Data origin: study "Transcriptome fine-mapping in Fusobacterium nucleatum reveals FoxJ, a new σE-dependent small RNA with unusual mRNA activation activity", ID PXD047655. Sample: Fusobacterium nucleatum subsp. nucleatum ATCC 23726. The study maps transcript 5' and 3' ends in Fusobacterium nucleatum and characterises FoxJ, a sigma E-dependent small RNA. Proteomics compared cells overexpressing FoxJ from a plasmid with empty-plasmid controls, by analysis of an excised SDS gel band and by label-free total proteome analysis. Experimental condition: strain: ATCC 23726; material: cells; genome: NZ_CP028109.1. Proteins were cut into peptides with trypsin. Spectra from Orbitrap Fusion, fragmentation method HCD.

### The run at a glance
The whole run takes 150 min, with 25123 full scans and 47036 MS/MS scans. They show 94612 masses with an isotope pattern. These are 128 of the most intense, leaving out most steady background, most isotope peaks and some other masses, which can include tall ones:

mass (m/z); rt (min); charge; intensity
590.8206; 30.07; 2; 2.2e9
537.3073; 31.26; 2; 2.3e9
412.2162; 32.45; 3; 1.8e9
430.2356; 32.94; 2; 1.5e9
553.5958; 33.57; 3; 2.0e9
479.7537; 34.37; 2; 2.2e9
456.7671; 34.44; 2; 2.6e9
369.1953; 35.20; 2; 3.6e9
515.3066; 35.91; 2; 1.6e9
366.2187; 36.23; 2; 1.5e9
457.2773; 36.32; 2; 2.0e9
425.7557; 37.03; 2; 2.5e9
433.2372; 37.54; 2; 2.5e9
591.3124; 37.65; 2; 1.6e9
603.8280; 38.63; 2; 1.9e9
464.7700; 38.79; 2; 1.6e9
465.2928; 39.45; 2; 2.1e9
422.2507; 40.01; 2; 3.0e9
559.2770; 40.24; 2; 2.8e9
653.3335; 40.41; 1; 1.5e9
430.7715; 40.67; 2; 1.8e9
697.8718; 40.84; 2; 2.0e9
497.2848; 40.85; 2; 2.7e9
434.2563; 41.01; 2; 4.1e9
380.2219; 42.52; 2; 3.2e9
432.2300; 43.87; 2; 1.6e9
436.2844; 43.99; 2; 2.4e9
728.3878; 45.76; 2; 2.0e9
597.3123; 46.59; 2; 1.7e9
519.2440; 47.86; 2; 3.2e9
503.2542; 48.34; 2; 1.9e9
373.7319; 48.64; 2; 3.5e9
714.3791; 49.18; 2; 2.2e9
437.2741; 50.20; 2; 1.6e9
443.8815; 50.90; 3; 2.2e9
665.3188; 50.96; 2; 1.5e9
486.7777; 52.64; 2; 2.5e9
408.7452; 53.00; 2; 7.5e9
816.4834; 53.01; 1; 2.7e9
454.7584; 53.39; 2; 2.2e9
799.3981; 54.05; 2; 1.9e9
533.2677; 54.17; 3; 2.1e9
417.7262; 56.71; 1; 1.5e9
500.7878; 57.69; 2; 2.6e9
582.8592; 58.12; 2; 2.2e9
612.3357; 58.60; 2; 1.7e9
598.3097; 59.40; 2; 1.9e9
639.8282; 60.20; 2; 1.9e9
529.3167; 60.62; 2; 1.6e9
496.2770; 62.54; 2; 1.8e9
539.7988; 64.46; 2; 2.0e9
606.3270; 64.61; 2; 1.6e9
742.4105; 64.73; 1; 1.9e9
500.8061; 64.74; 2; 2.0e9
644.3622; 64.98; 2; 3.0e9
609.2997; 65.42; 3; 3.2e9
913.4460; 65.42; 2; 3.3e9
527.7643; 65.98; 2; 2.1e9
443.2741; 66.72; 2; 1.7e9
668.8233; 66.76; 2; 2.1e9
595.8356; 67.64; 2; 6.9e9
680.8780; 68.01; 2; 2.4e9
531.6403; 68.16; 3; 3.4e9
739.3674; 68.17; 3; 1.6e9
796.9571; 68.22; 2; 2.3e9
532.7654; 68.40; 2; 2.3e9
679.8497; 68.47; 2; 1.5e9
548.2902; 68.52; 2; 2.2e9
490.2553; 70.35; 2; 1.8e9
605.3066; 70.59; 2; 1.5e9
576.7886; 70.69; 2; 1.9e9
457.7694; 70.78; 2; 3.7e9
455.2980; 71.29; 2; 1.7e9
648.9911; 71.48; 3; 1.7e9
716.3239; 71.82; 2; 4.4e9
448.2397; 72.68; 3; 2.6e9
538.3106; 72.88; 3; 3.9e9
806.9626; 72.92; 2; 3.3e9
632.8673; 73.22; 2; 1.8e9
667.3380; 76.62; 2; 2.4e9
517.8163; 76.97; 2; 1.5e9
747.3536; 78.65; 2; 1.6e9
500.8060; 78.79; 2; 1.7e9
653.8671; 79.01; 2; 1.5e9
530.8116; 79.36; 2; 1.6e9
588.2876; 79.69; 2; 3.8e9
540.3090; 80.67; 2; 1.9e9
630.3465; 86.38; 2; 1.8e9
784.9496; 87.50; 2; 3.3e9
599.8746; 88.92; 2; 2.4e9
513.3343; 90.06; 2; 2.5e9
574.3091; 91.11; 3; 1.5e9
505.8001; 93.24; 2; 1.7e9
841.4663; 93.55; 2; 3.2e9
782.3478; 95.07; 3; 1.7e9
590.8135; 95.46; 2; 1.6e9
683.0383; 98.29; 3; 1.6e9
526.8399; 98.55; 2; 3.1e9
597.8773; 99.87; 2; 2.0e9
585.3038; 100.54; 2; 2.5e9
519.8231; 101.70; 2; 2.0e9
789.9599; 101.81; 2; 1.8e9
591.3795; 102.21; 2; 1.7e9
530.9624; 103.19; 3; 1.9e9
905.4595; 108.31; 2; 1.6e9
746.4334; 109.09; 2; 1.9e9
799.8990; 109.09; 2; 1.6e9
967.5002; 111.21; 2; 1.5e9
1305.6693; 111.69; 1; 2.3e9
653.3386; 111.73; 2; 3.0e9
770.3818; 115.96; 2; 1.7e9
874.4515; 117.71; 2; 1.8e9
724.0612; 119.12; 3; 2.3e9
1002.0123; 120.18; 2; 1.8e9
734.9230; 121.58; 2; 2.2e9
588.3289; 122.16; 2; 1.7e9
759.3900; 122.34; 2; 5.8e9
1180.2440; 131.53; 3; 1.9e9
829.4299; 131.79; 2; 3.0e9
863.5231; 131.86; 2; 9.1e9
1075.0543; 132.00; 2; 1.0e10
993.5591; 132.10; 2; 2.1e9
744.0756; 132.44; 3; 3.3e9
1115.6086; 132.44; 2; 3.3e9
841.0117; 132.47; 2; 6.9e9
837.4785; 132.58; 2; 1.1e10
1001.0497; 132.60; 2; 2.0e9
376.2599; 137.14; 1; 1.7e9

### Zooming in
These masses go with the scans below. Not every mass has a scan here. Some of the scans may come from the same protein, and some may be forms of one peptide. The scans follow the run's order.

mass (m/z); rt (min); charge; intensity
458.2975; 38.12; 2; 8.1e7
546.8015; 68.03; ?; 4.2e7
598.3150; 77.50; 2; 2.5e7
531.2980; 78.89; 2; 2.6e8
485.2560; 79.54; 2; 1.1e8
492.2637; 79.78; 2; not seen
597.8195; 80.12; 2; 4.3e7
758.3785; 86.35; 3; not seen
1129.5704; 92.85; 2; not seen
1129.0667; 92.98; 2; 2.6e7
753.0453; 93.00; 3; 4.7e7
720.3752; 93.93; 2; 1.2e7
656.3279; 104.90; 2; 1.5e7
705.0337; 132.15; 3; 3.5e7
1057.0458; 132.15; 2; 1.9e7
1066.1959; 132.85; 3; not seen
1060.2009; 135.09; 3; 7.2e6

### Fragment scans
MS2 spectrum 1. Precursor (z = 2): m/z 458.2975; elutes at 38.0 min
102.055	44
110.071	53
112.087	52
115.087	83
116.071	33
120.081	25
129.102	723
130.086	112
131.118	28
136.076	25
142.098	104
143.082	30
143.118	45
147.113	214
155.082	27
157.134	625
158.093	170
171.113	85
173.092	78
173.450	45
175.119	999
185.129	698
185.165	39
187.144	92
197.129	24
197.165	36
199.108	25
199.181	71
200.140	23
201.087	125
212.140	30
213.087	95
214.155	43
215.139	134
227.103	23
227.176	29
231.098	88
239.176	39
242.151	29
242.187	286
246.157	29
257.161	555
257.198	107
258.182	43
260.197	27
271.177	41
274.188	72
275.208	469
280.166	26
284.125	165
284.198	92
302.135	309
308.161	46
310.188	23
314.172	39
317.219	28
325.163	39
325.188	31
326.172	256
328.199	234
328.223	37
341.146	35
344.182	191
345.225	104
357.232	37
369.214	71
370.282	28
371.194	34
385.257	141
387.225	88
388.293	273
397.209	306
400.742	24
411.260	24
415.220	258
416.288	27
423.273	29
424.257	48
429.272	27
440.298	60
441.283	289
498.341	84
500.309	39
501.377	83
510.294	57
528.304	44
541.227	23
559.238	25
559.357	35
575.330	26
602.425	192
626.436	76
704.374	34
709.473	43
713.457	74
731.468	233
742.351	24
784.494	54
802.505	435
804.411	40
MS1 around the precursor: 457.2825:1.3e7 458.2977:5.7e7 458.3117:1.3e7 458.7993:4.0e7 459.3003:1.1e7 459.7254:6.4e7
Assignments: 147.11: y1, 275.21: y2, 388.29: y3, 501.38: y4, 602.43: y5, 731.47: y6, 802.51: y7, 185.13: b2, 314.17: b3, 415.22: b4, 528.30: b5, 129.10: y1-H2O, 130.09: y1-NH3, 257.20: y2-H2O, 258.18: y2-NH3, 370.28: y3-H2O, 713.46: y6-H2O, 357.23: y6-H2O++, 784.49: y7-H2O, 397.21: b4-H2O, 510.29: b5-H2O, 157.13: a2, 387.23: a4, 500.31: a5, 284.13: int AET-H2O, 302.14: int AET, 326.17: int ETI-H2O, 328.22: int TII, 344.18: int ETI, 102.06: imm E
Match: IAETIIKK
Certainty: 50%
Close rivals: LAETIIKK (50%)
Leucine and isoleucine cannot be told apart here.
Source protein: Probable cytosol aminopeptidase (pepA, Q8RHT8)

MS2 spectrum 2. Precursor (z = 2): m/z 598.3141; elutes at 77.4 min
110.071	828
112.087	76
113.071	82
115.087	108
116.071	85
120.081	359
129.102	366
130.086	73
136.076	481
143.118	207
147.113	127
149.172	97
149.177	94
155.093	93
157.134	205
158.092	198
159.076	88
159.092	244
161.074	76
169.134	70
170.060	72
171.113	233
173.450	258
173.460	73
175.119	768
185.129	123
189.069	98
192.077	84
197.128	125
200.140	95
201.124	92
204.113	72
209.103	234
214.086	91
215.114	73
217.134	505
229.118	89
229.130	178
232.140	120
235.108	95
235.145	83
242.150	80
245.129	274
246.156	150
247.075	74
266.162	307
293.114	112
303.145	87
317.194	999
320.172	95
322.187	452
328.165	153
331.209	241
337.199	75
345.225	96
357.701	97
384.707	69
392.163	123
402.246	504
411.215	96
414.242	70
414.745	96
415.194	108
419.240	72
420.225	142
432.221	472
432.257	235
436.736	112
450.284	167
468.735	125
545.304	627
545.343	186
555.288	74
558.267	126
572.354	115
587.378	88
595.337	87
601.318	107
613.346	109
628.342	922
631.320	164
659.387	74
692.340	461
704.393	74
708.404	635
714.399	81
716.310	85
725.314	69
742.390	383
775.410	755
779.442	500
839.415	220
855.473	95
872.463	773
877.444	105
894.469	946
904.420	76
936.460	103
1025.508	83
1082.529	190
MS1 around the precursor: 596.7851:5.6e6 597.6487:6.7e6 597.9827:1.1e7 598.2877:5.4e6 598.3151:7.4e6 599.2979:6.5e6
Assignments: 175.12: y1, 246.16: y2, 345.23: y3, 432.26: y4, 545.34: y5, 708.40: y6, 779.44: y7, 894.47: y8, 1025.51: y9, 1082.53: y10, 171.11: b2, 158.09: y1-NH3, 229.13: y2-NH3, 414.24: y4-H2O, 877.44: y8-NH3, 143.12: a2, 112.09: imm R-NH3, 136.08: imm Y
Match: LGMN[Deamidated]AYLSVAR
Certainty: 99%
Source protein: Probable cytosol aminopeptidase (pepA, Q8RHT8)

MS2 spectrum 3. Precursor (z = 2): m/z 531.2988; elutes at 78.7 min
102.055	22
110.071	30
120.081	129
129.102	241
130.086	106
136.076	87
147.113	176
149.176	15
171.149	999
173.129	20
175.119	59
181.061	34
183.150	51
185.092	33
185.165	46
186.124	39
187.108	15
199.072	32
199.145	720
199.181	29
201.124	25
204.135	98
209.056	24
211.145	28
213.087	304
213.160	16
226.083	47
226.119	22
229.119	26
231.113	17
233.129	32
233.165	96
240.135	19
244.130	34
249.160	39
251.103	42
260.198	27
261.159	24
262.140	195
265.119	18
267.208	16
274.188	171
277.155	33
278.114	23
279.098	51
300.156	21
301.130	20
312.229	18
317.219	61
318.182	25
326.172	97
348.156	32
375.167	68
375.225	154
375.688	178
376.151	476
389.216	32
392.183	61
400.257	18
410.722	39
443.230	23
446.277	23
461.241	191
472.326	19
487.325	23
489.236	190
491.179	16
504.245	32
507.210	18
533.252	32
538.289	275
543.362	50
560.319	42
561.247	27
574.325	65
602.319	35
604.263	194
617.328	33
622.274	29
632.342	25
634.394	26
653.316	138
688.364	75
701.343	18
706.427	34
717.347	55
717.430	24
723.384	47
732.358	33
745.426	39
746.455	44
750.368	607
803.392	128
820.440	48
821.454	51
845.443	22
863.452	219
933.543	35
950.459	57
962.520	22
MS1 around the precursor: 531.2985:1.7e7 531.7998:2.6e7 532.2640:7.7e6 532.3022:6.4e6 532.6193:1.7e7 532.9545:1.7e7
Assignments: 147.11: y1, 262.14: y2, 375.23: y3, 538.29: y4, 653.32: y5, 750.37: y6, 375.69: y6++, 863.45: y7, 962.52: y8, 199.15: b2, 312.23: b3, 129.10: y1-H2O, 130.09: y1-NH3, 244.13: y2-H2O, 732.36: y6-H2O, 845.44: y7-H2O, 171.15: a2, 183.15: int LP-CO, 185.09: int PD-CO, 185.17: int VL-CO, 201.12: int LD-CO, 211.15: int LP, 213.09: int PD, 213.16: int VL, 229.12: int LD, 249.16: int YL-CO, 251.10: int DY-CO, 277.16: int YL, 279.10: int DY, 326.17: int LPD, 376.15: int PDY, 392.18: int DYL, 489.24: int LPDY, 507.21: int DYLD, 604.26: int PDYLD, 136.08: imm Y
Match: VVLPDYLDK
Certainty: 99%
Source protein: Probable cytosol aminopeptidase (pepA, Q8RHT8)

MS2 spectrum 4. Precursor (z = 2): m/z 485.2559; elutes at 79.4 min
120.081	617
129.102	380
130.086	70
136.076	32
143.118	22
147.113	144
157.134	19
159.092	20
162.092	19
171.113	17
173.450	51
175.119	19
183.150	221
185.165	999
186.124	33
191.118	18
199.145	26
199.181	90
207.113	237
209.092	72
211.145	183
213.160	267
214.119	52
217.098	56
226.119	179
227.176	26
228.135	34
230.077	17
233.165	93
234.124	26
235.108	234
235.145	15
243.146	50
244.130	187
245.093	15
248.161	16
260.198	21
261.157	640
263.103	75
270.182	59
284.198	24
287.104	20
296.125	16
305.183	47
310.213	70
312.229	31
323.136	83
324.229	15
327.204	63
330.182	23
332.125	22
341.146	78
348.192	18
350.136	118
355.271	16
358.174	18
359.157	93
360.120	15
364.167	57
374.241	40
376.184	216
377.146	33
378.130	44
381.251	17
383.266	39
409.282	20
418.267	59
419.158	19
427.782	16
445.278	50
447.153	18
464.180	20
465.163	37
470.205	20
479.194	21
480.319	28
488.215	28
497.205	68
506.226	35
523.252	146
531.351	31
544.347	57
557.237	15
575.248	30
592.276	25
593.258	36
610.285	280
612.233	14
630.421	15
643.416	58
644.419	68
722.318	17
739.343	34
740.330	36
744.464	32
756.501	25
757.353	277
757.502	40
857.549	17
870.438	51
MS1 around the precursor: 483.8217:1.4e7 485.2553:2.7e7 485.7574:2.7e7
Assignments: 147.11: y1, 261.16: y2, 376.18: y3, 523.25: y4, 610.29: y5, 757.35: y6, 870.44: y7, 213.16: b2, 129.10: y1-H2O, 130.09: y1-NH3, 243.15: y2-H2O, 244.13: y2-NH3, 358.17: y3-H2O, 359.16: y3-NH3, 506.23: y4-NH3, 592.28: y5-H2O, 593.26: y5-NH3, 739.34: y6-H2O, 740.33: y6-NH3, 185.17: a2, 207.11: int FS-CO, 217.10: int FS-H2O, 230.08: int DN, 235.11: int FS, 263.10: int FD, 330.18: int LFS-H2O, 332.13: int SFD-H2O, 348.19: int LFS, 350.14: int SFD, 377.15: int FDN, 464.18: int SFDN, 497.21: int FSFD, 120.08: imm F
Match: VLFSFDNK
Certainty: 99%
Source protein: Probable cytosol aminopeptidase (pepA, Q8RHT8)
Apparently also in the isolation window: LPLVVAINK, 2+, precursor 483.82. Ions: 211.15: b2, 324.23: b3, 374.24: y3, 445.28: y4, 544.35: y5, 643.42: y6, 756.50: y7

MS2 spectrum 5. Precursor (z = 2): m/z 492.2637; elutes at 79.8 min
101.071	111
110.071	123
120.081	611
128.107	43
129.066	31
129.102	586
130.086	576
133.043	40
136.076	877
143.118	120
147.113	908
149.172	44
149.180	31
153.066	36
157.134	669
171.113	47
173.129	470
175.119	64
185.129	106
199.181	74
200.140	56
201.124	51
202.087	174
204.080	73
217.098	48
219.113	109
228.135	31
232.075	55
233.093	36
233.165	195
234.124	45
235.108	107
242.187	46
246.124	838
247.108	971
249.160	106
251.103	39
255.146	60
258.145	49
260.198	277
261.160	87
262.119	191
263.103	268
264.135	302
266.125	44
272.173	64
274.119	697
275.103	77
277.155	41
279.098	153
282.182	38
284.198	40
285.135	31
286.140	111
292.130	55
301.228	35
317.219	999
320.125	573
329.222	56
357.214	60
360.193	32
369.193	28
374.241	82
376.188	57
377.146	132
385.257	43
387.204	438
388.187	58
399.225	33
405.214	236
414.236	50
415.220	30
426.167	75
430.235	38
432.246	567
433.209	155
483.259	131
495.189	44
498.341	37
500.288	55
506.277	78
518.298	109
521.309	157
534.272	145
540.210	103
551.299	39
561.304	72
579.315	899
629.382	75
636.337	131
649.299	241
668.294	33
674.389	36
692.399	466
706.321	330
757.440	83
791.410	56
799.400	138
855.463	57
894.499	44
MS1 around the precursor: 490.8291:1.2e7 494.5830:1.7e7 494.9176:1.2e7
Assignments: 147.11: y1, 260.20: y2, 317.22: y3, 432.25: y4, 579.32: y5, 692.40: y6, 855.46: y7, 292.13: b2, 405.21: b3, 129.10: y1-H2O, 130.09: y1-NH3, 242.19: y2-H2O, 414.24: y4-H2O, 415.22: y4-NH3, 561.30: y5-H2O, 674.39: y6-H2O, 274.12: b2-H2O, 275.10: b2-NH3, 387.20: b3-H2O, 388.19: b3-NH3, 534.27: b4-H2O, 649.30: b5-H2O, 706.32: b6-H2O, 101.07: a1, 264.14: a2, 483.26: precursor-H2O++, 143.12: int GL-CO, 171.11: int GL, 233.17: int LF-CO, 235.11: int FD-CO, 249.16: int YL-CO, 261.16: int LF, 263.10: int FD, 277.16: int YL, 286.14: int DGL, 320.13: int FDG, 376.19: int LFD, 433.21: int LFDG, 120.08: imm F, 136.08: imm Y
Match: QYLFDGLK
Certainty: 99%
Source protein: Probable cytosol aminopeptidase (pepA, Q8RHT8)

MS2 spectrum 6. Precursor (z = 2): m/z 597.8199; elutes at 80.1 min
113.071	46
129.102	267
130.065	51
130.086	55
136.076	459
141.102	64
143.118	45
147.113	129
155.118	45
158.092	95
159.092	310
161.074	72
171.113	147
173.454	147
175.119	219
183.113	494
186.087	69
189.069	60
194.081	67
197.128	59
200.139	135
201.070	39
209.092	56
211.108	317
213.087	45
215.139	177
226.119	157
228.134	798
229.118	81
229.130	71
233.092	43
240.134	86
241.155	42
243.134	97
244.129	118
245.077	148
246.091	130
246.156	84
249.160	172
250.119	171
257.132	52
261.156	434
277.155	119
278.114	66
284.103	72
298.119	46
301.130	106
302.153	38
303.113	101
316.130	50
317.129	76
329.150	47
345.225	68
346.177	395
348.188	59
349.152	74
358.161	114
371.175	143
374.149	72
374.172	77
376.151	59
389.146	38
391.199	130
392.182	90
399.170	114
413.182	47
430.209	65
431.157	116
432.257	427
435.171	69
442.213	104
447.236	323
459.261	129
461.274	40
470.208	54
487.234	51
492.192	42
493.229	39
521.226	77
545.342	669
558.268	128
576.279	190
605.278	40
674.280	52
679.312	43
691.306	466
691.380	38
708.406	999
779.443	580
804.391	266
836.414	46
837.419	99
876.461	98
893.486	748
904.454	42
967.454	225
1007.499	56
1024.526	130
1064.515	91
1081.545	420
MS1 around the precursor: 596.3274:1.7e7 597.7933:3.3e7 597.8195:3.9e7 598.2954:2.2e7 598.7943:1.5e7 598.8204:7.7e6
Relative to scan 2, this peptide measures about 0.99 Da lighter. Recurring here: that scan's b2, y1, y2, y3, y4, y5, y6 and y7. Shifted by that mass: scan 2's y8 to 893.49, y9 to 1024.53, y10 to 1081.55.
Assignments: 175.12: y1, 246.16: y2, 345.23: y3, 432.26: y4, 545.34: y5, 708.41: y6, 779.44: y7, 893.49: y8, 1024.53: y9, 1081.55: y10, 171.11: b2, 302.15: b3, 487.23: b5, 158.09: y1-NH3, 229.13: y2-NH3, 691.38: y6-NH3, 876.46: y8-NH3, 1007.50: y9-NH3, 1064.52: y10-NH3, 399.17: b4-NH3, 470.21: b5-NH3, 143.12: a2, 303.11: int GMN, 317.13: int MNA, 349.15: int NAY, 374.15: int GMNA, 136.08: imm Y
Match: LGMNAYLSVAR
Certainty: 99%
Source protein: Probable cytosol aminopeptidase (pepA, Q8RHT8)

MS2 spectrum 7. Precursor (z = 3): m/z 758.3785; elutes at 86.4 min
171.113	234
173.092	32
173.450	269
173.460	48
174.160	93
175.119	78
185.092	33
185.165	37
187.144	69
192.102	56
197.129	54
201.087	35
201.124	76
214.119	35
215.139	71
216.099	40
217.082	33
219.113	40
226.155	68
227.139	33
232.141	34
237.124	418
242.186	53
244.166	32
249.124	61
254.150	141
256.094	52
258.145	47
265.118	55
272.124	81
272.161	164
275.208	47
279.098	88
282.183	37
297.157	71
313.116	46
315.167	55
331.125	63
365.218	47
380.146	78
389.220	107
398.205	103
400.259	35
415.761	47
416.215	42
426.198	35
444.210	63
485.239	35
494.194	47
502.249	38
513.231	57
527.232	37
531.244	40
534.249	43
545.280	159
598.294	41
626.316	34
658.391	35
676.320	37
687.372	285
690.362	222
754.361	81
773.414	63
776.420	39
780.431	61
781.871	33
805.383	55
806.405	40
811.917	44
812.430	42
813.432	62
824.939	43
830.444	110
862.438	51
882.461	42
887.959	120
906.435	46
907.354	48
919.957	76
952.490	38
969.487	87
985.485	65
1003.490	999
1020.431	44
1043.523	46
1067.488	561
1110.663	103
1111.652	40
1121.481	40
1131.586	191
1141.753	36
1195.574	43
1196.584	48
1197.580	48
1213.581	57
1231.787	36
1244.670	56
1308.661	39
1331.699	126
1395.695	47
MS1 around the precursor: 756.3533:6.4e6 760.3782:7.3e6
Assignments: 175.12: y1, 754.36: y6, 1067.49: y9, 534.25: y9++, 1195.57: y10, 598.29: y10++, 1308.66: y11, 1395.70: y12, 811.92: y15++, 862.44: y16++, 919.96: y17++, 171.11: b2, 272.16: b3, 690.36: y6-CH4SO, 805.38: y7-CH4SO, 426.20: y7-H2O++, 906.44: y8-CH4SO, 1003.49: y9-CH4SO, 502.25: y9-CH4SO++, 1131.59: y10-CH4SO, 1244.67: y11-CH4SO, 1331.70: y12-CH4SO, 830.44: y16-CH4SO++, 887.96: y17-CH4SO++, 254.15: b3-H2O, 244.17: a3, 216.10: int TGG, 258.15: int GLS, 315.17: int GGLS, 331.13: int DTGG, 380.15: int TYD, 1196.58: y10 isotope, 1197.58: y10 2nd isotope
Match: GLTYDTGGLSLKPTDSM[Oxidation]LTMR
Certainty: 60%
Close rivals: GLTYDTGGLSLKPTDSMLTM[Oxidation]R (40%)
The peaks do not settle the modification site.
Source protein: Probable cytosol aminopeptidase (pepA, Q8RHT8)

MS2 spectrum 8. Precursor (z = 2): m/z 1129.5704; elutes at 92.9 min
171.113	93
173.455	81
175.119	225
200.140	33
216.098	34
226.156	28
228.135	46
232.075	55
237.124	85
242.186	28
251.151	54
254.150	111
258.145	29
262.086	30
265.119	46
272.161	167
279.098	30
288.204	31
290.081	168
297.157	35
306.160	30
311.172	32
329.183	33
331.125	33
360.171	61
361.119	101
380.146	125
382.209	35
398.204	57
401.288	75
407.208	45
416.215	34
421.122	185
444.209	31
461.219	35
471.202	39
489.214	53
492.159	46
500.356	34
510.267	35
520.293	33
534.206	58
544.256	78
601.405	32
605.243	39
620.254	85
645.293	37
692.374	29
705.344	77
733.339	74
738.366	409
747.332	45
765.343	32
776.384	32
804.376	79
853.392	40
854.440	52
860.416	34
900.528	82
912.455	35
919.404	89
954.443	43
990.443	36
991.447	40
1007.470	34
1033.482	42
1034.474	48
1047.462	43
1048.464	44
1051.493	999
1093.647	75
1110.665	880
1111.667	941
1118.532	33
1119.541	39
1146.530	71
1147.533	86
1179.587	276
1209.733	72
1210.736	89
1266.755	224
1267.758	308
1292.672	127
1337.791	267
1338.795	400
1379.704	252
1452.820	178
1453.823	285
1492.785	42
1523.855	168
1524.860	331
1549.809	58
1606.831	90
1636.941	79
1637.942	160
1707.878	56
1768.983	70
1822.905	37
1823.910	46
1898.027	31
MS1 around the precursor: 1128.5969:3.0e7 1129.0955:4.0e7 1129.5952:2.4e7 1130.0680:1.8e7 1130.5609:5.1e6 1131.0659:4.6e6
Assignments: 175.12: y1, 306.16: y2, 407.21: y3, 520.29: y4, 738.37: y6, 853.39: y7, 954.44: y8, 1051.49: y9, 1179.59: y10, 1292.67: y11, 1379.70: y12, 1492.79: y13, 1549.81: y14, 1606.83: y15, 1707.88: y16, 854.44: y16++, 1822.91: y17, 171.11: b2, 272.16: b3, 765.34: b8, 1033.48: y9-H2O, 1034.47: y9-NH3, 254.15: b3-H2O, 747.33: b8-H2O, 860.42: b9-H2O, 216.10: int TGG, 228.14: int GGL, 258.15: int GLS, 329.18: int TGGL, 331.13: int DTGG, 380.15: int TYD, 645.29: int PTDSML, 1823.91: y17 isotope
Match: GLTYDTGGLSLKPTDSMLTMR selected as M+1
Certainty: 99%
Source protein: Probable cytosol aminopeptidase (pepA, Q8RHT8)

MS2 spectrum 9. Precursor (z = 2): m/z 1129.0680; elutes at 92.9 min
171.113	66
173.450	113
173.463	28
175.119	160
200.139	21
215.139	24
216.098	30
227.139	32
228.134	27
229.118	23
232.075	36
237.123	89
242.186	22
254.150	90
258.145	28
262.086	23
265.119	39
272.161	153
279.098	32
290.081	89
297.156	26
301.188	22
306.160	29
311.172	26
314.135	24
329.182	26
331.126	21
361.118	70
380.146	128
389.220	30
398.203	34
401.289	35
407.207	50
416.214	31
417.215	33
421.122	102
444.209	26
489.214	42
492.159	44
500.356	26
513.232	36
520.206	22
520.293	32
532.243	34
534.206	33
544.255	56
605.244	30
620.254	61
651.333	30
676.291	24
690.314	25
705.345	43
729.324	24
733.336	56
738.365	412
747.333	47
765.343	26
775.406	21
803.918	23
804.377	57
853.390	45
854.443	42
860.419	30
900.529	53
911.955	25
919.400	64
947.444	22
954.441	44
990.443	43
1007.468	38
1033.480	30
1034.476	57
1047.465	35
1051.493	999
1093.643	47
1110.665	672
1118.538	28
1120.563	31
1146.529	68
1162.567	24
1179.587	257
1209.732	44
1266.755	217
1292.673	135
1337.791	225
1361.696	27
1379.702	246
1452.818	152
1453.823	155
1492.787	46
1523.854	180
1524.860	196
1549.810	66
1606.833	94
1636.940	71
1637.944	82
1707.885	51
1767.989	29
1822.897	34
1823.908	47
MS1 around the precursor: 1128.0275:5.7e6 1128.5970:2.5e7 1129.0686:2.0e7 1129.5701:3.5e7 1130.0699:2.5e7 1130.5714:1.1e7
Assignments: 175.12: y1, 306.16: y2, 407.21: y3, 520.29: y4, 651.33: y5, 738.37: y6, 853.39: y7, 954.44: y8, 1051.49: y9, 1179.59: y10, 1292.67: y11, 1379.70: y12, 1492.79: y13, 1549.81: y14, 775.41: y14++, 1606.83: y15, 803.92: y15++, 1707.89: y16, 854.44: y16++, 1822.90: y17, 911.96: y17++, 171.11: b2, 272.16: b3, 765.34: b8, 1033.48: y9-H2O, 1162.57: y10-NH3, 1361.70: y12-H2O, 254.15: b3-H2O, 417.22: b4-H2O, 532.24: b5-H2O, 690.31: b7-H2O, 747.33: b8-H2O, 860.42: b9-H2O, 947.44: b10-H2O, 215.14: int LT, 216.10: int TGG, 228.13: int GGL, 237.12: int TY-CO, 242.19: int LK, 258.15: int GLS, 265.12: int TY, 279.10: int YD, 314.14: int PTD, 329.18: int TGGL, 331.13: int DTGG, 380.15: int TYD, 1823.91: y17 isotope
Match: GLTYDTGGLSLKPTDSMLTMR
Certainty: 99%
Source protein: Probable cytosol aminopeptidase (pepA, Q8RHT8)
Apparently also in the isolation window: KAC[Carbamidomethyl]EMLADAGVPLGNQTVLLR, 2+, precursor 1128.60. Ions: 200.14: b2, 401.29: y3, 489.21: b4, 500.36: y4, 620.25: b5, 733.34: b6, 804.38: b7, 900.53: y8, 919.40: b8, 990.44: b9, 1047.47: b10, 1110.67: y10, 1146.53: b11, 1209.73: y11, 1266.76: y12, 1337.79: y13, 1452.82: y14, 1523.85: y15, 1636.94: y16, 1767.99: y17

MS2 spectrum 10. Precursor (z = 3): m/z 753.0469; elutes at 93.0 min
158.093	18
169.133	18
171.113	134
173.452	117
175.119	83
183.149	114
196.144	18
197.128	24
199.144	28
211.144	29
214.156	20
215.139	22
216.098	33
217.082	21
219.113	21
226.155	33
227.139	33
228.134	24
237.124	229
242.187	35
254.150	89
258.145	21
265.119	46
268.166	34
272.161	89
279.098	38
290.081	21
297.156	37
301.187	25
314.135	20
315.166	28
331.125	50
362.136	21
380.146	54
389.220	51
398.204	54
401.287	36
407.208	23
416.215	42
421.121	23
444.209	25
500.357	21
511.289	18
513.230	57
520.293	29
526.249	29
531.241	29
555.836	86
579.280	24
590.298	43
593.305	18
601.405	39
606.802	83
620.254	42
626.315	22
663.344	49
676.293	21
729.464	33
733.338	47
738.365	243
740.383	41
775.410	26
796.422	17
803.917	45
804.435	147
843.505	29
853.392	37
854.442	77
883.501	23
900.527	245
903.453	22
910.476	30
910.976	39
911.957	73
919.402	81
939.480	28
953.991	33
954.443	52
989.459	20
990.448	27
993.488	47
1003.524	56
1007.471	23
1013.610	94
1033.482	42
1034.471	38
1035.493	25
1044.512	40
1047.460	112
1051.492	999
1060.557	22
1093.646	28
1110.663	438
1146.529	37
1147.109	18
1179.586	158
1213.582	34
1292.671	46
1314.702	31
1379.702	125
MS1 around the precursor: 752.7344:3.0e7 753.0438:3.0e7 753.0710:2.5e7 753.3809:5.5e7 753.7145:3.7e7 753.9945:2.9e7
The same neutral mass as scan 9, in a different charge state and at about the same time. The peaks in common include that scan's y8, y9, y10, y11, y12, y14++, y16++ and y17++.
Assignments: 175.12: y1, 407.21: y3, 520.29: y4, 738.37: y6, 853.39: y7, 954.44: y8, 1051.49: y9, 526.25: y9++, 1179.59: y10, 590.30: y10++, 1292.67: y11, 1379.70: y12, 775.41: y14++, 854.44: y16++, 911.96: y17++, 993.49: y18++, 171.11: b2, 272.16: b3, 158.09: y1-NH3, 1033.48: y9-H2O, 1034.47: y9-NH3, 1035.49: y19-NH3++, 254.15: b3-H2O, 197.13: int LT-H2O, 215.14: int LT, 216.10: int TGG, 217.08: int DT, 226.16: int KP, 228.13: int GGL, 237.12: int TY-CO, 242.19: int LK, 258.15: int GLS, 265.12: int TY, 279.10: int YD, 314.14: int PTD, 315.17: int GGLS, 331.13: int DTGG, 362.14: int TYD-H2O, 380.15: int TYD
Match: GLTYDTGGLSLKPTDSMLTMR
Certainty: 99%
Source protein: Probable cytosol aminopeptidase (pepA, Q8RHT8)
Apparently also in the isolation window: KAC[Carbamidomethyl]EMLADAGVPLGNQTVLLR, 3+, precursor 752.73. Ions: 401.29: y3, 500.36: y4, 601.41: y5, 620.25: b5, 729.46: y6, 733.34: b6, 843.51: y7, 900.53: y8, 919.40: b8, 1013.61: y9, 1047.46: b10, 1110.66: y10, 1146.53: b11

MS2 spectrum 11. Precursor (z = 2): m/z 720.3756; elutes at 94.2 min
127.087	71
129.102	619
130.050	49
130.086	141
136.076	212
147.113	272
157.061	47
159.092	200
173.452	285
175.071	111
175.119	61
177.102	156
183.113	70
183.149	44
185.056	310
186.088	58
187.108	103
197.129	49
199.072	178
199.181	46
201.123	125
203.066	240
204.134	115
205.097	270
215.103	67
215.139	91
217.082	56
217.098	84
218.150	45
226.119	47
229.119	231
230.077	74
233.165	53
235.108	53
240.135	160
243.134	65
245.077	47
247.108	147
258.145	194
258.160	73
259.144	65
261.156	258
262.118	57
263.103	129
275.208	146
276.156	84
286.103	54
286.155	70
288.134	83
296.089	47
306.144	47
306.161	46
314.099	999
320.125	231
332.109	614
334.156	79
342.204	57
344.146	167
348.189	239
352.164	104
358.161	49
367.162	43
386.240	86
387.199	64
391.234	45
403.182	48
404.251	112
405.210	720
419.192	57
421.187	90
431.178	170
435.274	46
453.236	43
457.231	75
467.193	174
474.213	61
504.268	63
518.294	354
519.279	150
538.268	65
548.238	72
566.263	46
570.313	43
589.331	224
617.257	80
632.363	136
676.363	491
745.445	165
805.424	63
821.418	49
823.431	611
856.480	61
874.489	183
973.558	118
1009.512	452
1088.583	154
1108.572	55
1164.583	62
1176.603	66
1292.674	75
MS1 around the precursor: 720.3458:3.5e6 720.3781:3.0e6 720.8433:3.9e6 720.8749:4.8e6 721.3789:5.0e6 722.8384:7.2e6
Assignments: 147.11: y1, 275.21: y2, 404.25: y3, 519.28: y4, 632.36: y5, 745.45: y6, 874.49: y7, 973.56: y8, 1088.58: y9, 1292.67: y11, 205.10: b2, 352.16: b3, 467.19: b4, 566.26: b5, 129.10: y1-H2O, 130.09: y1-NH3, 386.24: y3-H2O, 856.48: y7-H2O, 334.16: b3-H2O, 177.10: a2, 538.27: a5
Match: FGFDVEILDEKK
Certainty: 99%
Source protein: Probable cytosol aminopeptidase (pepA, Q8RHT8)
Apparently also in the isolation window: DSEVWFSAIGSGGK, 2+, precursor 720.34. Ions: 203.07: b2, 204.13: y2, 261.16: y3, 332.11: b3, 348.19: y4, 405.21: y5, 431.18: b4, 518.29: y6, 589.33: y7, 617.26: b5, 676.36: y8, 823.43: y9, 1009.51: y10

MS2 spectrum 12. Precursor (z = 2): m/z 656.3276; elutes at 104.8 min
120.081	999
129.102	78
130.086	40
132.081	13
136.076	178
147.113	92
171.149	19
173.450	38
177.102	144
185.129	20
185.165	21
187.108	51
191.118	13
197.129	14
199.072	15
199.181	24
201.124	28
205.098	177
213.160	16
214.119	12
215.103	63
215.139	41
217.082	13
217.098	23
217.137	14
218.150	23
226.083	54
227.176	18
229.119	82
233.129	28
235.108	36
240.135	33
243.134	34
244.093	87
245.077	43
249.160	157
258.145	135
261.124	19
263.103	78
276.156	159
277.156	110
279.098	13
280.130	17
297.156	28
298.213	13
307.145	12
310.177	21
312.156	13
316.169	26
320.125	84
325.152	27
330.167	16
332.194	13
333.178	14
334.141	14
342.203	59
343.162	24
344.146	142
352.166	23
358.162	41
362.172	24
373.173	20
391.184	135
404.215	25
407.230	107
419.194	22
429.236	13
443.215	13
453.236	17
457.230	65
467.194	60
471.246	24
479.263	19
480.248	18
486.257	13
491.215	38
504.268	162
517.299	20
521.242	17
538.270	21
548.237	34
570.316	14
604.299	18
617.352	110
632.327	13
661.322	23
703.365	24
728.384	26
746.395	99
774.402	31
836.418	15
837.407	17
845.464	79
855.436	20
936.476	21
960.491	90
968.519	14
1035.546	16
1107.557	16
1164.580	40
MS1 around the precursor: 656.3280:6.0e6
Against scan 11, the neutral mass is about 128.10 Da lighter. The peaks in common include that scan's b2, b3, b4 and y1. Shifted by that mass: scan 11's y3 to 276.16 (y2 here), y4 to 391.18 (y3 here), y5 to 504.27 (y4 here), y6 to 617.35 (y5 here), y7 to 746.40 (y6 here).
Assignments: 147.11: y1, 276.16: y2, 391.18: y3, 504.27: y4, 617.35: y5, 746.40: y6, 845.46: y7, 960.49: y8, 1107.56: y9, 1164.58: y10, 205.10: b2, 352.17: b3, 467.19: b4, 129.10: y1-H2O, 130.09: y1-NH3, 258.15: y2-H2O, 373.17: y3-H2O, 486.26: y4-H2O, 728.38: y6-H2O, 177.10: a2, 187.11: int DV-CO, 199.18: int IL-CO, 201.12: int VE-CO, 215.10: int DV, 215.14: int EI-CO, 217.08: int DE-CO, 227.18: int IL, 229.12: int VE, 235.11: int FD-CO, 243.13: int EI, 245.08: int DE, 263.10: int FD, 320.13: int GFD, 342.20: int VEI, 344.15: int DVE, 358.16: int LDE, 362.17: int FDV, 419.19: int GFDV, 457.23: int DVEI, 471.25: int EILD, 491.22: int FDVE, 120.08: imm F
Match: FGFDVEILDEK
Certainty: 99%
Source protein: Probable cytosol aminopeptidase (pepA, Q8RHT8)

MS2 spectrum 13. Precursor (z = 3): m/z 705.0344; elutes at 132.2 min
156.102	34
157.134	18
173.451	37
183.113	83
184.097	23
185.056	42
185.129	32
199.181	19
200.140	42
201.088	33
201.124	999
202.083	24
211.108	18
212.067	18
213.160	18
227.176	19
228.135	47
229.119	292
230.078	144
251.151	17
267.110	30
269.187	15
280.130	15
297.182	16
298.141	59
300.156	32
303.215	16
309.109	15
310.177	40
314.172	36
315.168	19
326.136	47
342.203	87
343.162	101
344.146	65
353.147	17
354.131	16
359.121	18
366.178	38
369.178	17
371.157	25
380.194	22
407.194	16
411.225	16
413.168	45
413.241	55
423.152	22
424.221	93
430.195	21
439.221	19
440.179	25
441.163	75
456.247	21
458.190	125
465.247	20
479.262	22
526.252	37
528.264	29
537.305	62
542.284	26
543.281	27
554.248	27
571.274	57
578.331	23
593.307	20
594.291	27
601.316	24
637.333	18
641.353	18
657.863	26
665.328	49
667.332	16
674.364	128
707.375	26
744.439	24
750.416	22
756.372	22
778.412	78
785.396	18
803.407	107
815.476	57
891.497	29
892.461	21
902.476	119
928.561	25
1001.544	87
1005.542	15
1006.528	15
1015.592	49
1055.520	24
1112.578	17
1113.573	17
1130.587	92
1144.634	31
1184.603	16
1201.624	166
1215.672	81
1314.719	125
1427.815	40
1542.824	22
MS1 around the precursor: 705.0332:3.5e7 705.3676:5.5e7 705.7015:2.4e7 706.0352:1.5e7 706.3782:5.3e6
Assignments: 310.18: y2, 424.22: y3, 537.31: y4, 674.36: y5, 803.41: y6, 902.48: y7, 1001.54: y8, 1130.59: y9, 1201.62: y10, 601.32: y10++, 1314.72: y11, 657.86: y11++, 1542.82: y13, 229.12: b2, 344.15: b3, 458.19: b4, 571.27: b5, 407.19: y3-NH3, 785.40: y6-H2O, 1112.58: y9-H2O, 1184.60: y10-NH3, 211.11: b2-H2O, 326.14: b3-H2O, 440.18: b4-H2O, 441.16: b4-NH3, 554.25: b5-NH3, 201.12: a2, 430.20: a4, 543.28: a5, 157.13: int LA-CO, 185.13: int LA, 199.18: int IL-CO, 200.14: int NI-CO, 201.09: int AE, 202.08: int DN-CO, 227.18: int IL, 228.14: int NI, 230.08: int DN, 251.15: int HI, 267.11: int EH, 300.16: int AEV, 314.17: int LAE, 342.20: int IDI, 366.18: int VEH, 380.19: int EHI, 413.24: int DILA, 456.25: int LDNI, 465.25: int VVEH, 479.26: int VEHI, 1113.57: y9-H2O isotope
Match: DLDNIDILAEVVEHINYK
Certainty: 99%
Source protein: Probable cytosol aminopeptidase (pepA, Q8RHT8)
Apparently also in the isolation window: DLNGDAVLVAESIAAQIEKR, 3+, precursor 704.72. Ions: 303.22: y2, 343.16: b3, 744.44: y6, 815.48: y7, 928.56: y8, 1015.59: y9, 1144.63: y10, 1215.67: y11

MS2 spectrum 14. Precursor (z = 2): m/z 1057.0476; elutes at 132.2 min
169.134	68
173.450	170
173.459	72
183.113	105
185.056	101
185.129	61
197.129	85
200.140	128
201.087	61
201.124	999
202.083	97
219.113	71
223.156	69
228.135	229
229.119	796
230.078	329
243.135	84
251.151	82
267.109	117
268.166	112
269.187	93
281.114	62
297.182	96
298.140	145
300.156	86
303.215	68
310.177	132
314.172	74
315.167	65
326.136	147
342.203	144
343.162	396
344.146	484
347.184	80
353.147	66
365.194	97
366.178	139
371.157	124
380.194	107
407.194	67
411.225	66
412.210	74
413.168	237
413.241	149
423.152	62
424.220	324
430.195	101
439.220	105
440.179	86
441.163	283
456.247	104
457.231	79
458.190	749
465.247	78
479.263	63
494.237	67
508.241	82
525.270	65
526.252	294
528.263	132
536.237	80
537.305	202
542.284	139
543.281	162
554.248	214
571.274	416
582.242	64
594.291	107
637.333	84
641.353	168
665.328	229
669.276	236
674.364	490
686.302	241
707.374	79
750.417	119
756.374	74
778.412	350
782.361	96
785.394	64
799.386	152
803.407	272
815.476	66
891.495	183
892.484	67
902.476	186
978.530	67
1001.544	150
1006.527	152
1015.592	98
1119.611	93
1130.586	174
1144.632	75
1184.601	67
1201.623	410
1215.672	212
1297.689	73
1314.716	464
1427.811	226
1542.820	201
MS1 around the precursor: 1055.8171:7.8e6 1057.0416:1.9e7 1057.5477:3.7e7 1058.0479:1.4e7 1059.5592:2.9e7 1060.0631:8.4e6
The same neutral mass as scan 13, in a different charge state and at about the same time. Recurring here: that scan's y5, y6, y7, y8, y9, y10, y11 and y13.
Assignments: 310.18: y2, 424.22: y3, 537.31: y4, 674.36: y5, 803.41: y6, 902.48: y7, 1001.54: y8, 1130.59: y9, 1201.62: y10, 1314.72: y11, 1542.82: y13, 229.12: b2, 344.15: b3, 458.19: b4, 571.27: b5, 686.30: b6, 799.39: b7, 407.19: y3-NH3, 785.39: y6-H2O, 1184.60: y10-NH3, 1297.69: y11-NH3, 326.14: b3-H2O, 440.18: b4-H2O, 441.16: b4-NH3, 554.25: b5-NH3, 669.28: b6-NH3, 782.36: b7-NH3, 201.12: a2, 430.20: a4, 543.28: a5, 185.13: int LA, 200.14: int NI-CO, 201.09: int AE, 202.08: int DN-CO, 223.16: int HI-CO, 228.14: int NI, 230.08: int DN, 251.15: int HI, 267.11: int EH, 300.16: int AEV, 314.17: int LAE, 342.20: int IDI, 365.19: int HIN, 366.18: int VEH, 380.19: int EHI, 413.24: int DILA, 456.25: int LDNI, 457.23: int EVVE, 465.25: int VVEH, 479.26: int VEHI, 494.24: int EHIN
Match: DLDNIDILAEVVEHINYK
Certainty: 99%
Source protein: Probable cytosol aminopeptidase (pepA, Q8RHT8)
Apparently also in the isolation window: DLNGDAVLVAESIAAQIEKR, 2+, precursor 1056.57. Ions: 303.22: y2, 343.16: b3, 815.48: y7, 1015.59: y9, 1144.63: y10, 1215.67: y11

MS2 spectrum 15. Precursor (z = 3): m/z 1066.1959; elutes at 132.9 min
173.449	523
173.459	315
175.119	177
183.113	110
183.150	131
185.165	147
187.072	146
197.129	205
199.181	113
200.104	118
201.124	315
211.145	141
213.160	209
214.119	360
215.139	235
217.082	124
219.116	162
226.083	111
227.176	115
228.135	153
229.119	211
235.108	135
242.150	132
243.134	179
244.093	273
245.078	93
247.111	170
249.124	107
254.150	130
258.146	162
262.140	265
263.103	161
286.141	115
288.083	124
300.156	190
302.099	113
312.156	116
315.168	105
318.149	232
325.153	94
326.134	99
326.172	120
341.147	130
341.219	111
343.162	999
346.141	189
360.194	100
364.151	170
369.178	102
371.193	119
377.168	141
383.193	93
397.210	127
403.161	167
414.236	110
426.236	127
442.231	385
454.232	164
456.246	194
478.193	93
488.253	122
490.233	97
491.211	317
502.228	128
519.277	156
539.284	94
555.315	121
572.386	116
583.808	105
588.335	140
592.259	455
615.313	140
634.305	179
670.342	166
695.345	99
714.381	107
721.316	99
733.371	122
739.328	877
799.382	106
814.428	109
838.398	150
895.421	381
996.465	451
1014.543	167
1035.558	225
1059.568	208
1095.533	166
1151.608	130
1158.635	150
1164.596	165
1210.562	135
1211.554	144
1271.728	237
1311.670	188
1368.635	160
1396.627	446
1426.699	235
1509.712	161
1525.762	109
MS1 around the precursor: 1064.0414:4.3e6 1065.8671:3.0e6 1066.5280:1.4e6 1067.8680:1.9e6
Assignments: 262.14: y2, 377.17: y3, 491.21: y4, 592.26: y5, 739.33: y6, 838.40: y7, 895.42: y8, 996.47: y9, 1095.53: y10, 1210.56: y11, 1396.63: y13, 1509.71: y14, 214.12: b2, 343.16: b3, 442.23: b4, 555.32: b5, 670.34: b6, 721.32: y6-H2O, 325.15: b3-H2O, 326.13: b3-NH3, 315.17: a3, 414.24: a4, 242.15: int GAI, 258.15: int VTG, 300.16: int IDA, 302.10: int GED, 318.15: int M[Oxidation]VA, 341.22: int VALG, 360.19: int IM[Oxidation]V, 371.19: int IDAA, 456.25: int NEVI, 478.19: int FTND
Match: VNEVIDAATLTGAIM[Oxidation]VALGEDVTGVFTNDDK selected as M+2
Certainty: 99%
Source protein: a variant or close relative of Probable cytosol aminopeptidase (pepA, Q8RHT8)

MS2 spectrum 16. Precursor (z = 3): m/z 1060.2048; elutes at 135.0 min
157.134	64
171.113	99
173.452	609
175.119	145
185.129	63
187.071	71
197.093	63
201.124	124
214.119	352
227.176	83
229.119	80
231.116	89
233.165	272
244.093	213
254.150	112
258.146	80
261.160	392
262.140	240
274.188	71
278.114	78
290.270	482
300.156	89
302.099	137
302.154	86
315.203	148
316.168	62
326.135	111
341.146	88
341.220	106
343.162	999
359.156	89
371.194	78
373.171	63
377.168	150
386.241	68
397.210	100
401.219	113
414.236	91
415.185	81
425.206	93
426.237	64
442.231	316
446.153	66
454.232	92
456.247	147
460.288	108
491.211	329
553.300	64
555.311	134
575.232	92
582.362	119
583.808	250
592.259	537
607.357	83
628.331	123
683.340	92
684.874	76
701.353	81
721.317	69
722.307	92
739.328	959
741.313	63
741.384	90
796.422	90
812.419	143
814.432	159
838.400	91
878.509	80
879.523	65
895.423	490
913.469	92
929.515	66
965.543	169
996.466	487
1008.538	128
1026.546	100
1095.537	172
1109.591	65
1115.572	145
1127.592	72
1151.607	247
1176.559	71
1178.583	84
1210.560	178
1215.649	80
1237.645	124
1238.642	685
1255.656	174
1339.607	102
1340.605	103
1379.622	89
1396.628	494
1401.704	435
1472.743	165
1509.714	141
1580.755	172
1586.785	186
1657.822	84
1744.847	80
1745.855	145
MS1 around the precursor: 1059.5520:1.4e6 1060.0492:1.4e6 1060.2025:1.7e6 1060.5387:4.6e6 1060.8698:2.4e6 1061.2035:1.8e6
Assignments: 262.14: y2, 377.17: y3, 491.21: y4, 592.26: y5, 739.33: y6, 838.40: y7, 895.42: y8, 996.47: y9, 1095.54: y10, 1210.56: y11, 1339.61: y12, 1396.63: y13, 1509.71: y14, 1580.76: y15, 214.12: b2, 343.16: b3, 442.23: b4, 555.31: b5, 741.38: b7, 812.42: b8, 913.47: b9, 1026.55: b10, 1127.59: b11, 1255.66: b13, 359.16: y3-H2O, 575.23: y5-NH3, 721.32: y6-H2O, 722.31: y6-NH3, 197.09: b2-NH3, 326.14: b3-NH3, 425.21: b4-NH3, 1008.54: b10-H2O, 1109.59: b11-H2O, 1237.65: b13-H2O, 1238.64: b13-NH3, 414.24: a4, 157.13: int AI-CO, 171.11: int VA, 185.13: int AI, 187.07: int DA, 201.12: int VT, 229.12: int EV, 231.12: int MV, 244.09: int NE, 258.15: int VTG, 300.16: int IDA, 302.10: int GED, 302.15: int MVA, 316.17: int AIM, 341.22: int VALG, 371.19: int IDAA, 373.17: int DVTG, 415.19: int LGED, 446.15: int TNDD, 456.25: int NEVI, 1340.61: y12 isotope
Match: VNEVIDAATLTGAIMVALGEDVTGVFTNDDK
Certainty: 99%
Source protein: a variant or close relative of Probable cytosol aminopeptidase (pepA, Q8RHT8)
Apparently also in the isolation window: LFISANAYSGESGTIFSVVR, 2+, precursor 1059.55. Ions: 175.12: y1, 261.16: b2, 274.19: y2, 460.29: y4, 607.36: y5, 878.51: y8, 965.54: y9, 1151.61: y11, 1401.70: y13, 1472.74: y14, 1586.79: y15, 1657.82: y16, 1744.85: y17, 1745.86: b17

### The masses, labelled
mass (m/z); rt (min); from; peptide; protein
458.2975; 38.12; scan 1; IAETIIKK (I or L uncertain); pepA
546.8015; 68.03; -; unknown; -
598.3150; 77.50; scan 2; LGMN[Deamidated]AYLSVAR; pepA
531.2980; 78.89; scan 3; VVLPDYLDK; pepA
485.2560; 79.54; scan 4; VLFSFDNK; pepA
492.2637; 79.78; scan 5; QYLFDGLK; pepA
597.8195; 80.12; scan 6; LGMNAYLSVAR; pepA
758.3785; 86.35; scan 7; GLTYDTGGLSLKPTDSM[Oxidation]LTMR (site uncertain); pepA
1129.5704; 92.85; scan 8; GLTYDTGGLSLKPTDSMLTMR selected as M+1; pepA
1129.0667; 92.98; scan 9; GLTYDTGGLSLKPTDSMLTMR; pepA
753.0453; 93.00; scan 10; GLTYDTGGLSLKPTDSMLTMR; pepA
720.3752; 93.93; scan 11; FGFDVEILDEKK; pepA
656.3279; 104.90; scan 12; FGFDVEILDEK; pepA
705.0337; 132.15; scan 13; DLDNIDILAEVVEHINYK; pepA
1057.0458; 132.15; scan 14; DLDNIDILAEVVEHINYK; pepA
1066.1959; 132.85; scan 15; VNEVIDAATLTGAIM[Oxidation]VALGEDVTGVFTNDDK selected as M+2; a variant or close relative of pepA
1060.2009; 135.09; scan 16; VNEVIDAATLTGAIMVALGEDVTGVFTNDDK; a variant or close relative of pepA

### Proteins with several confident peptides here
- Scans 1, 2, 3, 4, 5, 6, 7, 8, 9, 10, 11, 12, 13, 14, 15 and 16: 10 peptides of Probable cytosol aminopeptidase (pepA, Q8RHT8) or of its close relatives.